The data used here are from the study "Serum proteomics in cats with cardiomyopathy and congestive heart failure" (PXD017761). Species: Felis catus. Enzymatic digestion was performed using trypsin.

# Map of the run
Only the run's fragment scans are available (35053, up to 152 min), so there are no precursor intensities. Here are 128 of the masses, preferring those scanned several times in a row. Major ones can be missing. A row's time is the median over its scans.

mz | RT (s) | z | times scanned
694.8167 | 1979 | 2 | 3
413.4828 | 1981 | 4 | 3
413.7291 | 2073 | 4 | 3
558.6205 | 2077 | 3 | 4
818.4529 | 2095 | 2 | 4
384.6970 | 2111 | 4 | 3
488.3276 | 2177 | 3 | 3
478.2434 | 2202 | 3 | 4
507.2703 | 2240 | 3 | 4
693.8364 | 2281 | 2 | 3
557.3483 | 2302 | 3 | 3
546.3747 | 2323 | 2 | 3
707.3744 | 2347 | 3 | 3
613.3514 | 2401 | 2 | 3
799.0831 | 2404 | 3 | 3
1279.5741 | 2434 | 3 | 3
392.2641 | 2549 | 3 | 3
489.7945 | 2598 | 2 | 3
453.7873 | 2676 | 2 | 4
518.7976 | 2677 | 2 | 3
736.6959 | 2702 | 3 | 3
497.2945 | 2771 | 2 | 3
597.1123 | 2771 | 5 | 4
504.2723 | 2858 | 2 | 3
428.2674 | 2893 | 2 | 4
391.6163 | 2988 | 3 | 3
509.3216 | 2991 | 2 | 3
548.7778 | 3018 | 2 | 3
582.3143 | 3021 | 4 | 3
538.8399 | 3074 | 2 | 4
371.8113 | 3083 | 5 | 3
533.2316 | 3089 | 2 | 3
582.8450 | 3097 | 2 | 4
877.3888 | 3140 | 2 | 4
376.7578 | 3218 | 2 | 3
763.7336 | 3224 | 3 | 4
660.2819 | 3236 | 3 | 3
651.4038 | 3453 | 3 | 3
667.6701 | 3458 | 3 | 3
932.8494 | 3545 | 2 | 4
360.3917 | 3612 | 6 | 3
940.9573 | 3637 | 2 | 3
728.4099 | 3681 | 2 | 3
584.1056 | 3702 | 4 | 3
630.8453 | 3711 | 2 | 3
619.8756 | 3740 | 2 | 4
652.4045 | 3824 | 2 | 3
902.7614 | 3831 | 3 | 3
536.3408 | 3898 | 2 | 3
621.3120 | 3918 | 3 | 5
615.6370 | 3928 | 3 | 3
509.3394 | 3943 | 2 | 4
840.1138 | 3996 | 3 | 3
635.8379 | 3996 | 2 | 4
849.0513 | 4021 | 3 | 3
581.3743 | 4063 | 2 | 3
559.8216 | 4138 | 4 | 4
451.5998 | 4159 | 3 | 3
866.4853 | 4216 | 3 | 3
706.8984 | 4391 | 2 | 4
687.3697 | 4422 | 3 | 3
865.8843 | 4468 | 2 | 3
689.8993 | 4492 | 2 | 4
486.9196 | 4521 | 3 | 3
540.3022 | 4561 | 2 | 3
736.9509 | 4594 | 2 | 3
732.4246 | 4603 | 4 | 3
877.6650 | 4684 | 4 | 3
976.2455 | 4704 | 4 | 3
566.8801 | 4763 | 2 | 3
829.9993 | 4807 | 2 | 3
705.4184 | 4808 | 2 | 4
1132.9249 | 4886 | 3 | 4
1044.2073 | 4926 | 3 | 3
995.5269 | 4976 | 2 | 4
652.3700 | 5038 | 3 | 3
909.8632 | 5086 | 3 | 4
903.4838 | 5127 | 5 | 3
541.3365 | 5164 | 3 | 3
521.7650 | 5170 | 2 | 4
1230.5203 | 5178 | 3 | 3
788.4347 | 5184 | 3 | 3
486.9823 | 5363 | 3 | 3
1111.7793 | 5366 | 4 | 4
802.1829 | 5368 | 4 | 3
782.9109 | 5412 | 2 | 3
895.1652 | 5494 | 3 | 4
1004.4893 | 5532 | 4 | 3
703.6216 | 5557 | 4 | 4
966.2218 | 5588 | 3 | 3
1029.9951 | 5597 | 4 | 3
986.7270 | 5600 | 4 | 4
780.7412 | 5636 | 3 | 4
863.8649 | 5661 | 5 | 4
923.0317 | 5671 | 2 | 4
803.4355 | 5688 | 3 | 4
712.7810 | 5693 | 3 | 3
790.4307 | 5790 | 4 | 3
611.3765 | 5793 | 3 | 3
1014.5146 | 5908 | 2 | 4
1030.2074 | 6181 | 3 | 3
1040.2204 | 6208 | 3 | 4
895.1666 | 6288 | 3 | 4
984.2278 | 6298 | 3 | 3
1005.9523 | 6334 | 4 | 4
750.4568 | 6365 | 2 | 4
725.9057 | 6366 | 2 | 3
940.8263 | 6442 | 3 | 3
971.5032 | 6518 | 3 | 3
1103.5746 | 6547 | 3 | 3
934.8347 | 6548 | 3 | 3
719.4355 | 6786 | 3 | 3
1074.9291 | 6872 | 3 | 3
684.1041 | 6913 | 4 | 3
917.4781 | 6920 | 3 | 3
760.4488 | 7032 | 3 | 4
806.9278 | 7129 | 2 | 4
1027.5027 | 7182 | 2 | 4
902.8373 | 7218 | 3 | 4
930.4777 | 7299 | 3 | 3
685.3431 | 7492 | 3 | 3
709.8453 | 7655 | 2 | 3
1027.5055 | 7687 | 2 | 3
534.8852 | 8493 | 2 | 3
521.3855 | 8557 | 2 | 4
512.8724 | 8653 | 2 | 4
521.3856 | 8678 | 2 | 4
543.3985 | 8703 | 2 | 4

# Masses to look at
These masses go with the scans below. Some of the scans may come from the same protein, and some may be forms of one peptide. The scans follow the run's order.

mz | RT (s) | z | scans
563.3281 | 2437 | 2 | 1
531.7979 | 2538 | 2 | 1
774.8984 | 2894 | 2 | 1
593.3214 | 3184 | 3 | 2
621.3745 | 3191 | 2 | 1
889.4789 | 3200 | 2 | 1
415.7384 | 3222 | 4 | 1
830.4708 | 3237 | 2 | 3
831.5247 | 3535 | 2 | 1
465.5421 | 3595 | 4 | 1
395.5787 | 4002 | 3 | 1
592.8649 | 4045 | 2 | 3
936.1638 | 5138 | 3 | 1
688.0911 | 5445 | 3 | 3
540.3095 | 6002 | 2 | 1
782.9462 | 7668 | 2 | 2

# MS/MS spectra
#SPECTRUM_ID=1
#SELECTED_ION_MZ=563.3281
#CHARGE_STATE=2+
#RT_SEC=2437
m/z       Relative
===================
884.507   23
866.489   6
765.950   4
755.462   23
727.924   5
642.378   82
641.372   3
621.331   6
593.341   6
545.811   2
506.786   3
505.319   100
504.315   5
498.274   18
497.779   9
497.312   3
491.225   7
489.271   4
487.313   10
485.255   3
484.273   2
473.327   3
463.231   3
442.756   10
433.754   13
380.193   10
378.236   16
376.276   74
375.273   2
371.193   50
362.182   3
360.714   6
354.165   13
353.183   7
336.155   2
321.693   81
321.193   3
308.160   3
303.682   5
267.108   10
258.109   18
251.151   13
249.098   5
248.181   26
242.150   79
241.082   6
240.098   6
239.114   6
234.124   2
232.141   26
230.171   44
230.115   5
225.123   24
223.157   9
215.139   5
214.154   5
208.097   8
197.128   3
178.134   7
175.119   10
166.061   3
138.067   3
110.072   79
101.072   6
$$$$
Putative peptide: LQELHEK(tmt), probability 0.99
From: Apolipoprotein A-I (APOA1, A0ABI7YH13)
Marked peaks:
101.072	immonium Q
110.072	immonium H
214.154	a(2)
223.157	int(LH-28)
225.123	b(2)-17
230.115	int(QE-28)
230.171	cleaved tag
239.114	int(HE-28)
240.098	int(QE-18)
242.150	b(2)
249.098	int(HE-18)
251.151	int(LH)
258.109	int(QE)
267.108	int(HE)
353.183	b(3)-18
354.165	b(3)-17
362.182	int(ELH-18)
371.193	b(3)
376.276	y(1)
378.236	y(4)^2
380.193	int(ELH)
433.754	y(5)-18^2
442.756	y(5)^2
484.273	b(4)
487.313	y(2)-18
497.779	y(6)-18^2
498.274	y(6)-17^2
505.319	y(2)
506.786	y(6)^2
593.341	a(5)
621.331	b(5)
642.378	y(3)
755.462	y(4)
866.489	y(5)-18
884.507	y(5)

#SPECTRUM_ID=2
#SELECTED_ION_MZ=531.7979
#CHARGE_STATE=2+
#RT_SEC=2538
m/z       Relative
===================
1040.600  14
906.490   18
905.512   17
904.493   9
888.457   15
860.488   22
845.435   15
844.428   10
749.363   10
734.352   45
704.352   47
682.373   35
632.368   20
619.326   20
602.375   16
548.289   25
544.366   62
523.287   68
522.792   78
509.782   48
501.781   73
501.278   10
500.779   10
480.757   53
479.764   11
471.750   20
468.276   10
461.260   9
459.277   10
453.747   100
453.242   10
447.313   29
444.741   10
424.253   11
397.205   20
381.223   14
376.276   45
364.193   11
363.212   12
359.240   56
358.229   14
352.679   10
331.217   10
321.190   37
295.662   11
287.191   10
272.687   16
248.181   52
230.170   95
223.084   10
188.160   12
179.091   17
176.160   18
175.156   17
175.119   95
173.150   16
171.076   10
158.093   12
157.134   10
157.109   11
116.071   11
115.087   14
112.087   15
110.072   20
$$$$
Putative peptide: (tmt)-THVDALR plus a sodium ion in place of a proton (+21.982 Da), site not determined, probability 0.90
From: Apolipoprotein A-I (APOA1, A0ABI7YH13)
Marked peaks:
110.072	immonium H
112.087	immonium R-17
157.109	y(1)-18
158.093	y(1)-17
175.119	y(1)
230.170	cleaved tag
331.217	b(1)
352.679	b(4)^2
359.240	y(3)
444.741	b(6)^2
468.276	b(2)
522.792	precursor-18^2
523.287	precursor-17^2
704.352	b(4)

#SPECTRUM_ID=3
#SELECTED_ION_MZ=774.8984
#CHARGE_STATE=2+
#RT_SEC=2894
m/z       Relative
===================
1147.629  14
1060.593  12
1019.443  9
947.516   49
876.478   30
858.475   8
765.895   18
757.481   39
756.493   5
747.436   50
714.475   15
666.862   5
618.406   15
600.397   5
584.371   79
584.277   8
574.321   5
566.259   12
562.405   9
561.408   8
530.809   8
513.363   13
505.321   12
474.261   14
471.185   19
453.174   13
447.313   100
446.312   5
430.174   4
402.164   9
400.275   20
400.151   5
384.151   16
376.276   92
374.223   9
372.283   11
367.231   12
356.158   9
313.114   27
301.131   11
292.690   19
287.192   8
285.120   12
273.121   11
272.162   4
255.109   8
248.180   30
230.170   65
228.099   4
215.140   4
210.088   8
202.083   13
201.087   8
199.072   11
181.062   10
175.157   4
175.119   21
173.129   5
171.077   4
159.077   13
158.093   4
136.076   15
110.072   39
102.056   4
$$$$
Putative peptide: ESGGASLAEYHAK(tmt), probability 0.99
From: Apolipoprotein A-I (APOA1, A0ABI7YH13)
Marked peaks:
102.056	a(1)
110.072	immonium H
136.076	immonium Y
159.077	int(AS)
199.072	b(2)-18
201.087	int(AE)
202.083	int(SGG)
230.170	cleaved tag
272.162	int(ASL)
273.121	int(SGGA)
301.131	int(YH)
313.114	b(4)-18
376.276	y(1)
384.151	b(5)-18
402.164	b(5)
430.174	int(EYH)
447.313	y(2)
471.185	b(6)-18
474.261	y(6)^2
530.809	y(7)^2
574.321	y(8)^2
584.371	y(3)
666.862	y(11)^2
747.436	y(4)
765.895	precursor-18^2
858.475	y(5)-18
876.478	y(5)
947.516	y(6)
1060.593	y(7)
1147.629	y(8)

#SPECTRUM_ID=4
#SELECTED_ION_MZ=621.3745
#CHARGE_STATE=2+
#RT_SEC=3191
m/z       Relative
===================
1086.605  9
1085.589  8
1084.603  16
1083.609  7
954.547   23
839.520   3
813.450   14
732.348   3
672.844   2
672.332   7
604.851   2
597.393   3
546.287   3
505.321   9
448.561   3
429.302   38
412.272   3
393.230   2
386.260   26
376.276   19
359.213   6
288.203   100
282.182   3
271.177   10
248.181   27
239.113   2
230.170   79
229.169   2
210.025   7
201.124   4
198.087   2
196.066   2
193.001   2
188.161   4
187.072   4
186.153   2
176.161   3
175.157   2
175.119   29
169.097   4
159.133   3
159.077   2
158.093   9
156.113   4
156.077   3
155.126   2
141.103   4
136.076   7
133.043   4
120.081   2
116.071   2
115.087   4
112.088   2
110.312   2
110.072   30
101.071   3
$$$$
Putative peptide: AK(tmt)PALEDLR, probability 0.99
From: Apolipoprotein A-I (APOA1, A0ABI7YH13)
Marked peaks:
112.088	immonium R-17
158.093	y(1)-17
175.119	y(1)
230.170	cleaved tag
271.177	y(2)-17
282.182	int(PAL)
288.203	y(2)
412.272	b(2)-17
429.302	b(2)
597.393	b(4)
813.450	y(7)
839.520	b(6)
954.547	b(7)

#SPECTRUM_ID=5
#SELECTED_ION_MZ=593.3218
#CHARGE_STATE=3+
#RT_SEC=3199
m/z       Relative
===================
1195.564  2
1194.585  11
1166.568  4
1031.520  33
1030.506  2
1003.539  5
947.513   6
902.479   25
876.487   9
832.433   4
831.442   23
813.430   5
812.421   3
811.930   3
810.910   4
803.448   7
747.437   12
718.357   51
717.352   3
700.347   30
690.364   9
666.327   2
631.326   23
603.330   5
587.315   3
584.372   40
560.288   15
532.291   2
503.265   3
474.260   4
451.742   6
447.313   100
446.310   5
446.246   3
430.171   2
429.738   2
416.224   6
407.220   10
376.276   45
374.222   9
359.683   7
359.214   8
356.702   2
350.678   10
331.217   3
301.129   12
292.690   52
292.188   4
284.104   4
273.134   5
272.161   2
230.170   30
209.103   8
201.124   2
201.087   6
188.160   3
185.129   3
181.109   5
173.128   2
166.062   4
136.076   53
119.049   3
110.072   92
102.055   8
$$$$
Relative to scan 3, this peptide measures about 229.16 Da heavier. Recurring here: that scan's y(1), y(2), y(3), y(4), y(5), y(6) and y(6)^2. Moved by the same mass: that scan's b(5) to 631.326.
Putative peptide: (tmt)-ESGGASLAEYHAK(tmt), probability 0.99
From: Apolipoprotein A-I (APOA1, A0ABI7YH13)
Marked peaks:
102.055	immonium E
110.072	immonium H
136.076	immonium Y
173.128	int(SL-28)
181.109	int(HA-28)
185.129	int(LA)
201.087	int(AE)
201.124	int(SL)
209.103	int(HA)
230.170	cleaved tag
272.161	int(ASL)
273.134	int(YH-28)
292.690	y(3)^2
301.129	int(YH)
331.217	a(1)
359.214	b(1)
374.222	y(4)^2
376.276	y(1)
429.738	y(5)-18^2
430.171	int(EYH)
446.246	b(2)
447.313	y(2)
474.260	y(6)^2
503.265	b(3)
532.291	a(4)
560.288	b(4)
584.372	y(3)
587.315	precursor-18^3
603.330	a(5)
631.326	b(5)
666.327	b(11)^2
690.364	a(6)
700.347	b(6)-18
718.357	b(6)
747.437	y(4)
803.448	a(7)
813.430	b(7)-18
831.442	b(7)
876.487	y(5)
902.479	b(8)
947.513	y(6)
1031.520	b(9)
1194.585	b(10)

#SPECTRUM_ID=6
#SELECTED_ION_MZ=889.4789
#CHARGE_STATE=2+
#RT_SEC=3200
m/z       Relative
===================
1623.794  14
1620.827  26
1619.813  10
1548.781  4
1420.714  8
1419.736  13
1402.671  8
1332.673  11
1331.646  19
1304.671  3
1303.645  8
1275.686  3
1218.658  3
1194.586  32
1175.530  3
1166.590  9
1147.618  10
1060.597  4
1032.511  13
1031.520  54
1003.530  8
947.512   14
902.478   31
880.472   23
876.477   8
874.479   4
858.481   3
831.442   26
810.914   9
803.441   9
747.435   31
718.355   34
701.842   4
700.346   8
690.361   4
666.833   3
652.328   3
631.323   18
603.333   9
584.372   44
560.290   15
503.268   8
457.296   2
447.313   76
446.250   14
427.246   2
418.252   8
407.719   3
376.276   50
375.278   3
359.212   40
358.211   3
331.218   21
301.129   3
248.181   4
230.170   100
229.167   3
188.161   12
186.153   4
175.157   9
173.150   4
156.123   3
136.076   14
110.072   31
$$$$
Same neutral mass as scan 5, in a different charge state and at about the same time. The peaks in common include scan 5's b(9), b(10), y(1), y(2), y(3), y(4), y(5) and y(6).
Putative peptide: (tmt)-ESGGASLAEYHAK(tmt), probability 0.99
From: Apolipoprotein A-I (APOA1, A0ABI7YH13)
Marked peaks:
110.072	immonium H
136.076	immonium Y
230.170	cleaved tag
301.129	int(YH)
331.218	a(1)
359.212	b(1)
376.276	y(1)
418.252	a(2)
446.250	b(2)
447.313	y(2)
503.268	b(3)
560.290	b(4)
584.372	y(3)
603.333	a(5)
631.323	b(5)
690.361	a(6)
700.346	b(6)-18
701.842	b(12)^2
718.355	b(6)
747.435	y(4)
803.441	a(7)
831.442	b(7)
874.479	a(8)
876.477	y(5)
880.472	precursor-18^2
902.478	b(8)
947.512	y(6)
1003.530	a(9)
1031.520	b(9)
1060.597	y(7)
1147.618	y(8)
1166.590	a(10)
1194.586	b(10)
1218.658	y(9)
1275.686	y(10)
1303.645	a(11)
1331.646	b(11)
1402.671	b(12)
1419.736	y(12)

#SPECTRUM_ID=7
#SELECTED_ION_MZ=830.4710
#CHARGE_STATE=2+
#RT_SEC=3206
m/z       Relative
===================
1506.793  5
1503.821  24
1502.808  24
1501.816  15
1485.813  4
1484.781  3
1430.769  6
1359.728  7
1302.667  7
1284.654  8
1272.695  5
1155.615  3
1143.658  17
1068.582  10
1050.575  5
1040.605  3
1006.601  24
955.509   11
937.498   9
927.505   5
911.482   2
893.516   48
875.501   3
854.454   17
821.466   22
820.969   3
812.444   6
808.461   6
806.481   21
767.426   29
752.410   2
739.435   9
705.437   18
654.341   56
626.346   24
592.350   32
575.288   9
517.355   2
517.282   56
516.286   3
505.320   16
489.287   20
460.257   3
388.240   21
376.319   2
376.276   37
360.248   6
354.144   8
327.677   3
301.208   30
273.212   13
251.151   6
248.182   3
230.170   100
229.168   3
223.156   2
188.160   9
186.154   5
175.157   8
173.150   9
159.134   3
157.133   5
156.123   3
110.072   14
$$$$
Putative peptide: (tmt)-ASEHLSTLSEK(tmt), probability 0.99
From: Apolipoprotein A-I (APOA1, A0ABI7YH13)
Marked peaks:
110.072	immonium H
223.156	int(HL-28)
230.170	cleaved tag
251.151	int(HL)
273.212	a(1)
301.208	b(1)
354.144	int(SEH)
360.248	a(2)
376.276	y(1)
388.240	b(2)
489.287	a(3)
505.320	y(2)
517.282	b(3)
592.350	y(3)
626.346	a(4)
654.341	b(4)
705.437	y(4)
739.435	a(5)
767.426	b(5)
806.481	y(5)
821.466	precursor-18^2
854.454	b(6)
875.501	y(6)-18
893.516	y(6)
927.505	a(7)
937.498	b(7)-18
955.509	b(7)
1006.601	y(7)
1050.575	b(8)-18
1068.582	b(8)
1143.658	y(8)
1155.615	b(9)
1272.695	y(9)
1284.654	b(10)
1359.728	y(10)

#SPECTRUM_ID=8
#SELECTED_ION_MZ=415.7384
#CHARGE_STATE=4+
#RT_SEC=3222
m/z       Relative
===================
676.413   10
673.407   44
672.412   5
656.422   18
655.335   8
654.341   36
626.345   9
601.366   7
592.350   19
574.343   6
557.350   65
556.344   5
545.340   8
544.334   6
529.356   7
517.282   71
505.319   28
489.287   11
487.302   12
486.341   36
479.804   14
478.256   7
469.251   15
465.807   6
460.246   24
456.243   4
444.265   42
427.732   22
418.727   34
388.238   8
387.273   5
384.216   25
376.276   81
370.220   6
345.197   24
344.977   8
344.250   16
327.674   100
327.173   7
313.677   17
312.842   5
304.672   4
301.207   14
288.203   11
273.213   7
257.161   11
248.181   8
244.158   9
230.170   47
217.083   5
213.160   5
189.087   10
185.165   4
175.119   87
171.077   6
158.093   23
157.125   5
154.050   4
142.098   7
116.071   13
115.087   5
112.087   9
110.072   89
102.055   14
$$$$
Same neutral mass as scan 7, in a different charge state and at about the same time. The peaks in common include that scan's b(1), b(2), b(3), b(4), y(1), y(2) and y(3).
Putative peptide: (tmt)-ASEHLSTLSEK(tmt), probability 0.99
From: Apolipoprotein A-I (APOA1, A0ABI7YH13)
Marked peaks:
102.055	immonium E
110.072	immonium H
171.077	int(ST-18)
189.087	int(ST)
217.083	int(SE)
230.170	cleaved tag
244.158	y(2)-18^2
273.213	a(1)
301.207	b(1)
327.674	b(4)^2
376.276	y(1)
384.216	b(5)^2
388.238	b(2)
418.727	b(6)-18^2
427.732	b(6)^2
469.251	b(7)-18^2
478.256	b(7)^2
489.287	a(3)
505.319	y(2)
517.282	b(3)
574.343	y(3)-18
592.350	y(3)
626.345	a(4)
654.341	b(4)

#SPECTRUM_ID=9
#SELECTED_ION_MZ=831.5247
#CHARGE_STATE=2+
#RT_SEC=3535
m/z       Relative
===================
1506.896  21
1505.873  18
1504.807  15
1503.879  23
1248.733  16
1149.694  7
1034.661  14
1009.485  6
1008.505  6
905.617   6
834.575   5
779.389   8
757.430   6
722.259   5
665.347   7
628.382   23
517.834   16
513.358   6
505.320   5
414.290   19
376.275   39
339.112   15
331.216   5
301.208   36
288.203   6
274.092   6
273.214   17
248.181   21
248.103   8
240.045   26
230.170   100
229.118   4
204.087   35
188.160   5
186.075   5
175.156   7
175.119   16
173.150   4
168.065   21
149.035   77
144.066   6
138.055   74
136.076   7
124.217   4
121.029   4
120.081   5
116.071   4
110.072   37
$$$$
Putative peptide: (tmt)-AIVDEATK(tmt)K(tmt), probability 0.99
From: Apolipoprotein A-I (APOA1, A0ABI7YH13)
Marked peaks:
230.170	cleaved tag
273.214	a(1)
301.208	b(1)
376.275	y(1)
414.290	b(2)
513.358	b(3)
517.834	y(5)^2
628.382	b(4)
757.430	b(5)
834.575	y(3)
905.617	y(4)
1034.661	y(5)
1149.694	y(6)

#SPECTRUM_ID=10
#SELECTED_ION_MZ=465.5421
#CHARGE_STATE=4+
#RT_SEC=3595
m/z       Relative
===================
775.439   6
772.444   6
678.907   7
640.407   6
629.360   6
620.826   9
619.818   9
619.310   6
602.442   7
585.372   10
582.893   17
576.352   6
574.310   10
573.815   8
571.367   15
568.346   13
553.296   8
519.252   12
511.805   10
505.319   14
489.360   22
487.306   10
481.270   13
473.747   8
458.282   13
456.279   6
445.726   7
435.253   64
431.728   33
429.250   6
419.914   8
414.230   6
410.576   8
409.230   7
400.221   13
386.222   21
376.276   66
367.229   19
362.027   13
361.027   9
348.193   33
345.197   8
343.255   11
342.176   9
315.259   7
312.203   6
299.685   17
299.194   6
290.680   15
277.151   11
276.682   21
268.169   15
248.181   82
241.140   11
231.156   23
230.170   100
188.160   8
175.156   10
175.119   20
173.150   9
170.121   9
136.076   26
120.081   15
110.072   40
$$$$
Putative peptide: not identified

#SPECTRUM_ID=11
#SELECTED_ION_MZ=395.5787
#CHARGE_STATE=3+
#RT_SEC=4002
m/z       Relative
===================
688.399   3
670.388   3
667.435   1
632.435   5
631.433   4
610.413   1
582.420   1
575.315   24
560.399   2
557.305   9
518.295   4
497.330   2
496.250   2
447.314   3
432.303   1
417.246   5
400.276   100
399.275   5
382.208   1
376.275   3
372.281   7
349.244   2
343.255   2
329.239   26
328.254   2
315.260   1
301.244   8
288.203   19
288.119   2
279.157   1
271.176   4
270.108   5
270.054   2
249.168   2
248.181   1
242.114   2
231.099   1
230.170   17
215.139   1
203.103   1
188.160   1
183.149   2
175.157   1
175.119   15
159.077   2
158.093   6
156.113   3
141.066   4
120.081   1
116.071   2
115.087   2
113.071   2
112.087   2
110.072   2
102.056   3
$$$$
Putative peptide: (tmt)-VAPLGTELR, probability 0.99
From: Apolipoprotein A-I (APOA1, A0ABI7YH13)
Marked peaks:
102.056	immonium E
112.087	immonium R-17
141.066	int(GT-18)
158.093	y(1)-17
159.077	int(GT)
175.119	y(1)
203.103	int(TE-28)
230.170	cleaved tag
231.099	int(TE)
270.108	int(GTE-18)
271.176	y(2)-17
279.157	y(5)-18^2
288.119	int(GTE)
288.203	y(2)
301.244	a(1)
329.239	b(1)
372.281	a(2)
400.276	b(2)
417.246	y(3)
497.330	b(3)
518.295	y(4)
557.305	y(5)-18
575.315	y(5)
582.420	a(4)
610.413	b(4)
667.435	b(5)
670.388	y(6)-18
688.399	y(6)

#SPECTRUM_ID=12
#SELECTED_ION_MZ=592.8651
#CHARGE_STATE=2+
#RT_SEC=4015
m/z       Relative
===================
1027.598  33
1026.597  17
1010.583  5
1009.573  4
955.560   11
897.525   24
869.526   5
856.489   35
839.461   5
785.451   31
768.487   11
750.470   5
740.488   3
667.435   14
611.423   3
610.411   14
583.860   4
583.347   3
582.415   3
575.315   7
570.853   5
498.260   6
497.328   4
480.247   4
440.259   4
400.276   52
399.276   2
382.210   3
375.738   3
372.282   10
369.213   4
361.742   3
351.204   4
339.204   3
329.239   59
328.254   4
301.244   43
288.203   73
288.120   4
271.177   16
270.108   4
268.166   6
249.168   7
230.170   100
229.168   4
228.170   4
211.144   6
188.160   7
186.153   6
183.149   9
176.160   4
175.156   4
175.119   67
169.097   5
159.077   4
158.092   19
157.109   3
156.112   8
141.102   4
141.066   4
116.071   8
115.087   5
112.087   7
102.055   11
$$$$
The same neutral mass as scan 11, in a different charge state and at about the same time. The peaks in common include that scan's b(1), b(2), b(3), b(4), b(5), y(1), y(2) and y(5).
Putative peptide: (tmt)-VAPLGTELR, probability 0.99
From: Apolipoprotein A-I (APOA1, A0ABI7YH13)
Marked peaks:
102.055	immonium E
112.087	immonium R-17
141.066	int(GT-18)
141.102	int(AP-28)
157.109	y(1)-18
158.092	y(1)-17
159.077	int(GT)
169.097	int(AP)
175.119	y(1)
183.149	int(PL-28)
211.144	int(PL)
230.170	cleaved tag
268.166	int(PLG)
270.108	int(GTE-18)
271.177	y(2)-17
288.120	int(GTE)
288.203	y(2)
301.244	a(1)
329.239	b(1)
339.204	int(APLG)
369.213	int(PLGT)
372.282	a(2)
400.276	b(2)
497.328	b(3)
498.260	int(PLGTE)
575.315	y(5)
582.415	a(4)
583.860	precursor-18^2
610.411	b(4)
667.435	b(5)
740.488	a(6)
750.470	b(6)-18
768.487	b(6)
785.451	y(7)
839.461	y(8)-17
856.489	y(8)
869.526	a(7)
897.525	b(7)

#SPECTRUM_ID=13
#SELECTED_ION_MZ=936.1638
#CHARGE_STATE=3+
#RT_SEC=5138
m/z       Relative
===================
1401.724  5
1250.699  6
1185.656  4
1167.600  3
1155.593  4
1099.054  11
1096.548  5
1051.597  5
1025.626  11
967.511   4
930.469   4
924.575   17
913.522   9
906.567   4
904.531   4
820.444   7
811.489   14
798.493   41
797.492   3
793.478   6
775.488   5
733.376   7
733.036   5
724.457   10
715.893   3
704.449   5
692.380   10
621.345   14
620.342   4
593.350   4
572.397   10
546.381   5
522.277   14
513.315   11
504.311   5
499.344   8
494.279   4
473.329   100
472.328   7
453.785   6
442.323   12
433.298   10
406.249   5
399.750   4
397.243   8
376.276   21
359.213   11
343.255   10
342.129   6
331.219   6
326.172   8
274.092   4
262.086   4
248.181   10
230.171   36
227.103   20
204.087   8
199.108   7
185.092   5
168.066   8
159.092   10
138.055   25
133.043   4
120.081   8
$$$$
Putative peptide: not identified
A peptide near this m/z would explain some peaks: (tmt)-EYVAQFEASALGK(tmt), 2+, precursor 936.02. Ions: y(1) 376.276, y(2) 433.298, b(2) 522.277, y(3) 546.381, b(3) 621.345, b(4) 692.380, y(5) 704.449, y(6) 775.488, b(5) 820.444, y(7) 904.531, b(6) 967.511, y(8) 1051.597, b(7) 1096.548, y(10) 1250.699

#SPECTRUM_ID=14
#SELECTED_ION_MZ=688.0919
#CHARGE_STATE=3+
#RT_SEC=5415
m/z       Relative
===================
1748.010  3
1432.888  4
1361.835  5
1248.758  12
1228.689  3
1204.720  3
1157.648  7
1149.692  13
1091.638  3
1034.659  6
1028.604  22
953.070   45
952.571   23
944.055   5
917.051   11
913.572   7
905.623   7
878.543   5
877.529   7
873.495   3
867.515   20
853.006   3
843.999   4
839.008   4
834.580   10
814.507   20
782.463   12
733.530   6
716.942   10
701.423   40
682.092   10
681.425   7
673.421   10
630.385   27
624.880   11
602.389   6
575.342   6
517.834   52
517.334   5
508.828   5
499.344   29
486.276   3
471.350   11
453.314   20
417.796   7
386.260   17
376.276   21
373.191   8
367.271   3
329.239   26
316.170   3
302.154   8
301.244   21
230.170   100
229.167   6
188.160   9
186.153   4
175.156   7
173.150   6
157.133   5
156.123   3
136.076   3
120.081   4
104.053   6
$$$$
Relative to scan 9, this peptide measures about 400.22 Da heavier. The peaks in common include scan 9's y(1), y(3), y(4), y(5), y(5)^2 and y(6). Moved by the same mass: that scan's b(1) to 701.423 (b(5) here), b(2) to 814.507 (b(6) here), b(3) to 913.572 (b(7) here), b(4) to 1028.604 (b(8) here), b(5) to 1157.648 (b(9) here).
Putative peptide: (tmt)-VGLMAIVDEATK(tmt)K(tmt), probability 0.99
From: Apolipoprotein A-I (APOA1, A0ABI7YH13)
Marked peaks:
104.053	immonium M
230.170	cleaved tag
301.244	a(1)
302.154	int(GLM)
316.170	int(LMA)
329.239	b(1)
367.271	y(2)^2
373.191	int(GLMA)
376.276	y(1)
386.260	b(2)
417.796	y(3)^2
453.314	y(4)^2
471.350	a(3)
499.344	b(3)
508.828	y(5)-18^2
517.834	y(5)^2
575.342	y(6)^2
602.389	a(4)
624.880	y(7)^2
630.385	b(4)
681.425	y(8)^2
682.092	precursor-18^3
701.423	b(5)
716.942	y(9)^2
733.530	y(2)
782.463	y(10)^2
814.507	b(6)
834.580	y(3)
839.008	y(11)^2
843.999	b(12)^2
867.515	y(12)^2
905.623	y(4)
913.572	b(7)
1028.604	b(8)
1034.659	y(5)
1149.692	y(6)
1157.648	b(9)
1228.689	b(10)
1248.758	y(7)
1361.835	y(8)
1432.888	y(9)

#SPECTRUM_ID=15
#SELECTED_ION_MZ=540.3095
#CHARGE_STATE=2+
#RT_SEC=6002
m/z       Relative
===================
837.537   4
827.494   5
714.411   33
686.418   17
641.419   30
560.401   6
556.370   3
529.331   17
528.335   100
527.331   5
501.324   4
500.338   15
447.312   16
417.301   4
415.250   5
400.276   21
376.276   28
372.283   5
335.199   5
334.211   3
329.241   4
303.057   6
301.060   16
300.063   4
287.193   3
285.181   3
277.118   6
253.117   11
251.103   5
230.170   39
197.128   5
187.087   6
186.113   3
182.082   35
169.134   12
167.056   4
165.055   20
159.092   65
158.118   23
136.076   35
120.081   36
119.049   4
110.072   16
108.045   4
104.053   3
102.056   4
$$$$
Putative peptide: (tmt)-GLQWLAY, probability 0.98
From: IgH variable region (A0A291NGT6)
Marked peaks:
136.076	immonium Y
159.092	immonium W
182.082	y(1)
230.170	cleaved tag
253.117	y(2)
287.193	b(1)
372.283	a(2)
400.276	b(2)
500.338	a(3)
528.335	b(3)
686.418	a(4)
714.411	b(4)
827.494	b(5)

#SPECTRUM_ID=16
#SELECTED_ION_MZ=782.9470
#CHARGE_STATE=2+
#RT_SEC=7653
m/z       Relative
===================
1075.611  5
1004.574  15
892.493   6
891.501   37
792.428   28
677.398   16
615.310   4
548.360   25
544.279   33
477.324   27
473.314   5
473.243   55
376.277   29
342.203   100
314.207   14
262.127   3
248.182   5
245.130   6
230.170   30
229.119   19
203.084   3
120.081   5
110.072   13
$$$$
Putative peptide: (tmt)-LM(ox)AIVDEATK(tmt), probability 0.90
From: Apolipoprotein A-I (APOA1, A0ABI7YH13)
Marked peaks:
230.170	cleaved tag
376.277	y(1)
477.324	y(2)
548.360	y(3)
677.398	y(4)
792.428	y(5)
891.501	y(6)
1004.574	y(7)
1075.611	y(8)

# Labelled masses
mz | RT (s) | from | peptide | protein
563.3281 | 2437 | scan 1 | LQELHEK(tmt) | APOA1
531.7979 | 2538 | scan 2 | (tmt)-THVDALR plus a sodium ion in place of a proton (+21.982 Da), site not determined | APOA1
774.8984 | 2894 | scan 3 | ESGGASLAEYHAK(tmt) | APOA1
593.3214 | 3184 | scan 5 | (tmt)-ESGGASLAEYHAK(tmt) | APOA1
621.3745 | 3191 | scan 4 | AK(tmt)PALEDLR | APOA1
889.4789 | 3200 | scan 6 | (tmt)-ESGGASLAEYHAK(tmt) | APOA1
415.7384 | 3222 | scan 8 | (tmt)-ASEHLSTLSEK(tmt) | APOA1
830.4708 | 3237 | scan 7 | (tmt)-ASEHLSTLSEK(tmt) | APOA1
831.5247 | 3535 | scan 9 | (tmt)-AIVDEATK(tmt)K(tmt) | APOA1
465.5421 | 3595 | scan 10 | unlabelled | -
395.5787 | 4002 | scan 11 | (tmt)-VAPLGTELR | APOA1
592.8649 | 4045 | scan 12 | (tmt)-VAPLGTELR | APOA1
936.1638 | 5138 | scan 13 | unlabelled | -
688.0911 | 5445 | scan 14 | (tmt)-VGLMAIVDEATK(tmt)K(tmt) | APOA1
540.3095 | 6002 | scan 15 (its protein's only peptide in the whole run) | (tmt)-GLQWLAY | IgH variable region (A0A291NGT6) (rests on one peptide)
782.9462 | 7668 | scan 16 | (tmt)-LM(ox)AIVDEATK(tmt) | APOA1

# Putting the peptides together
- Scans 1, 2, 3, 4, 5, 6, 7, 8, 9, 11, 12, 14 and 16: 9 peptides of Apolipoprotein A-I (APOA1, A0ABI7YH13). These scans cover residues 192-200, 207-213, 227-233, 256-288 and 300-312 of its 316 residues.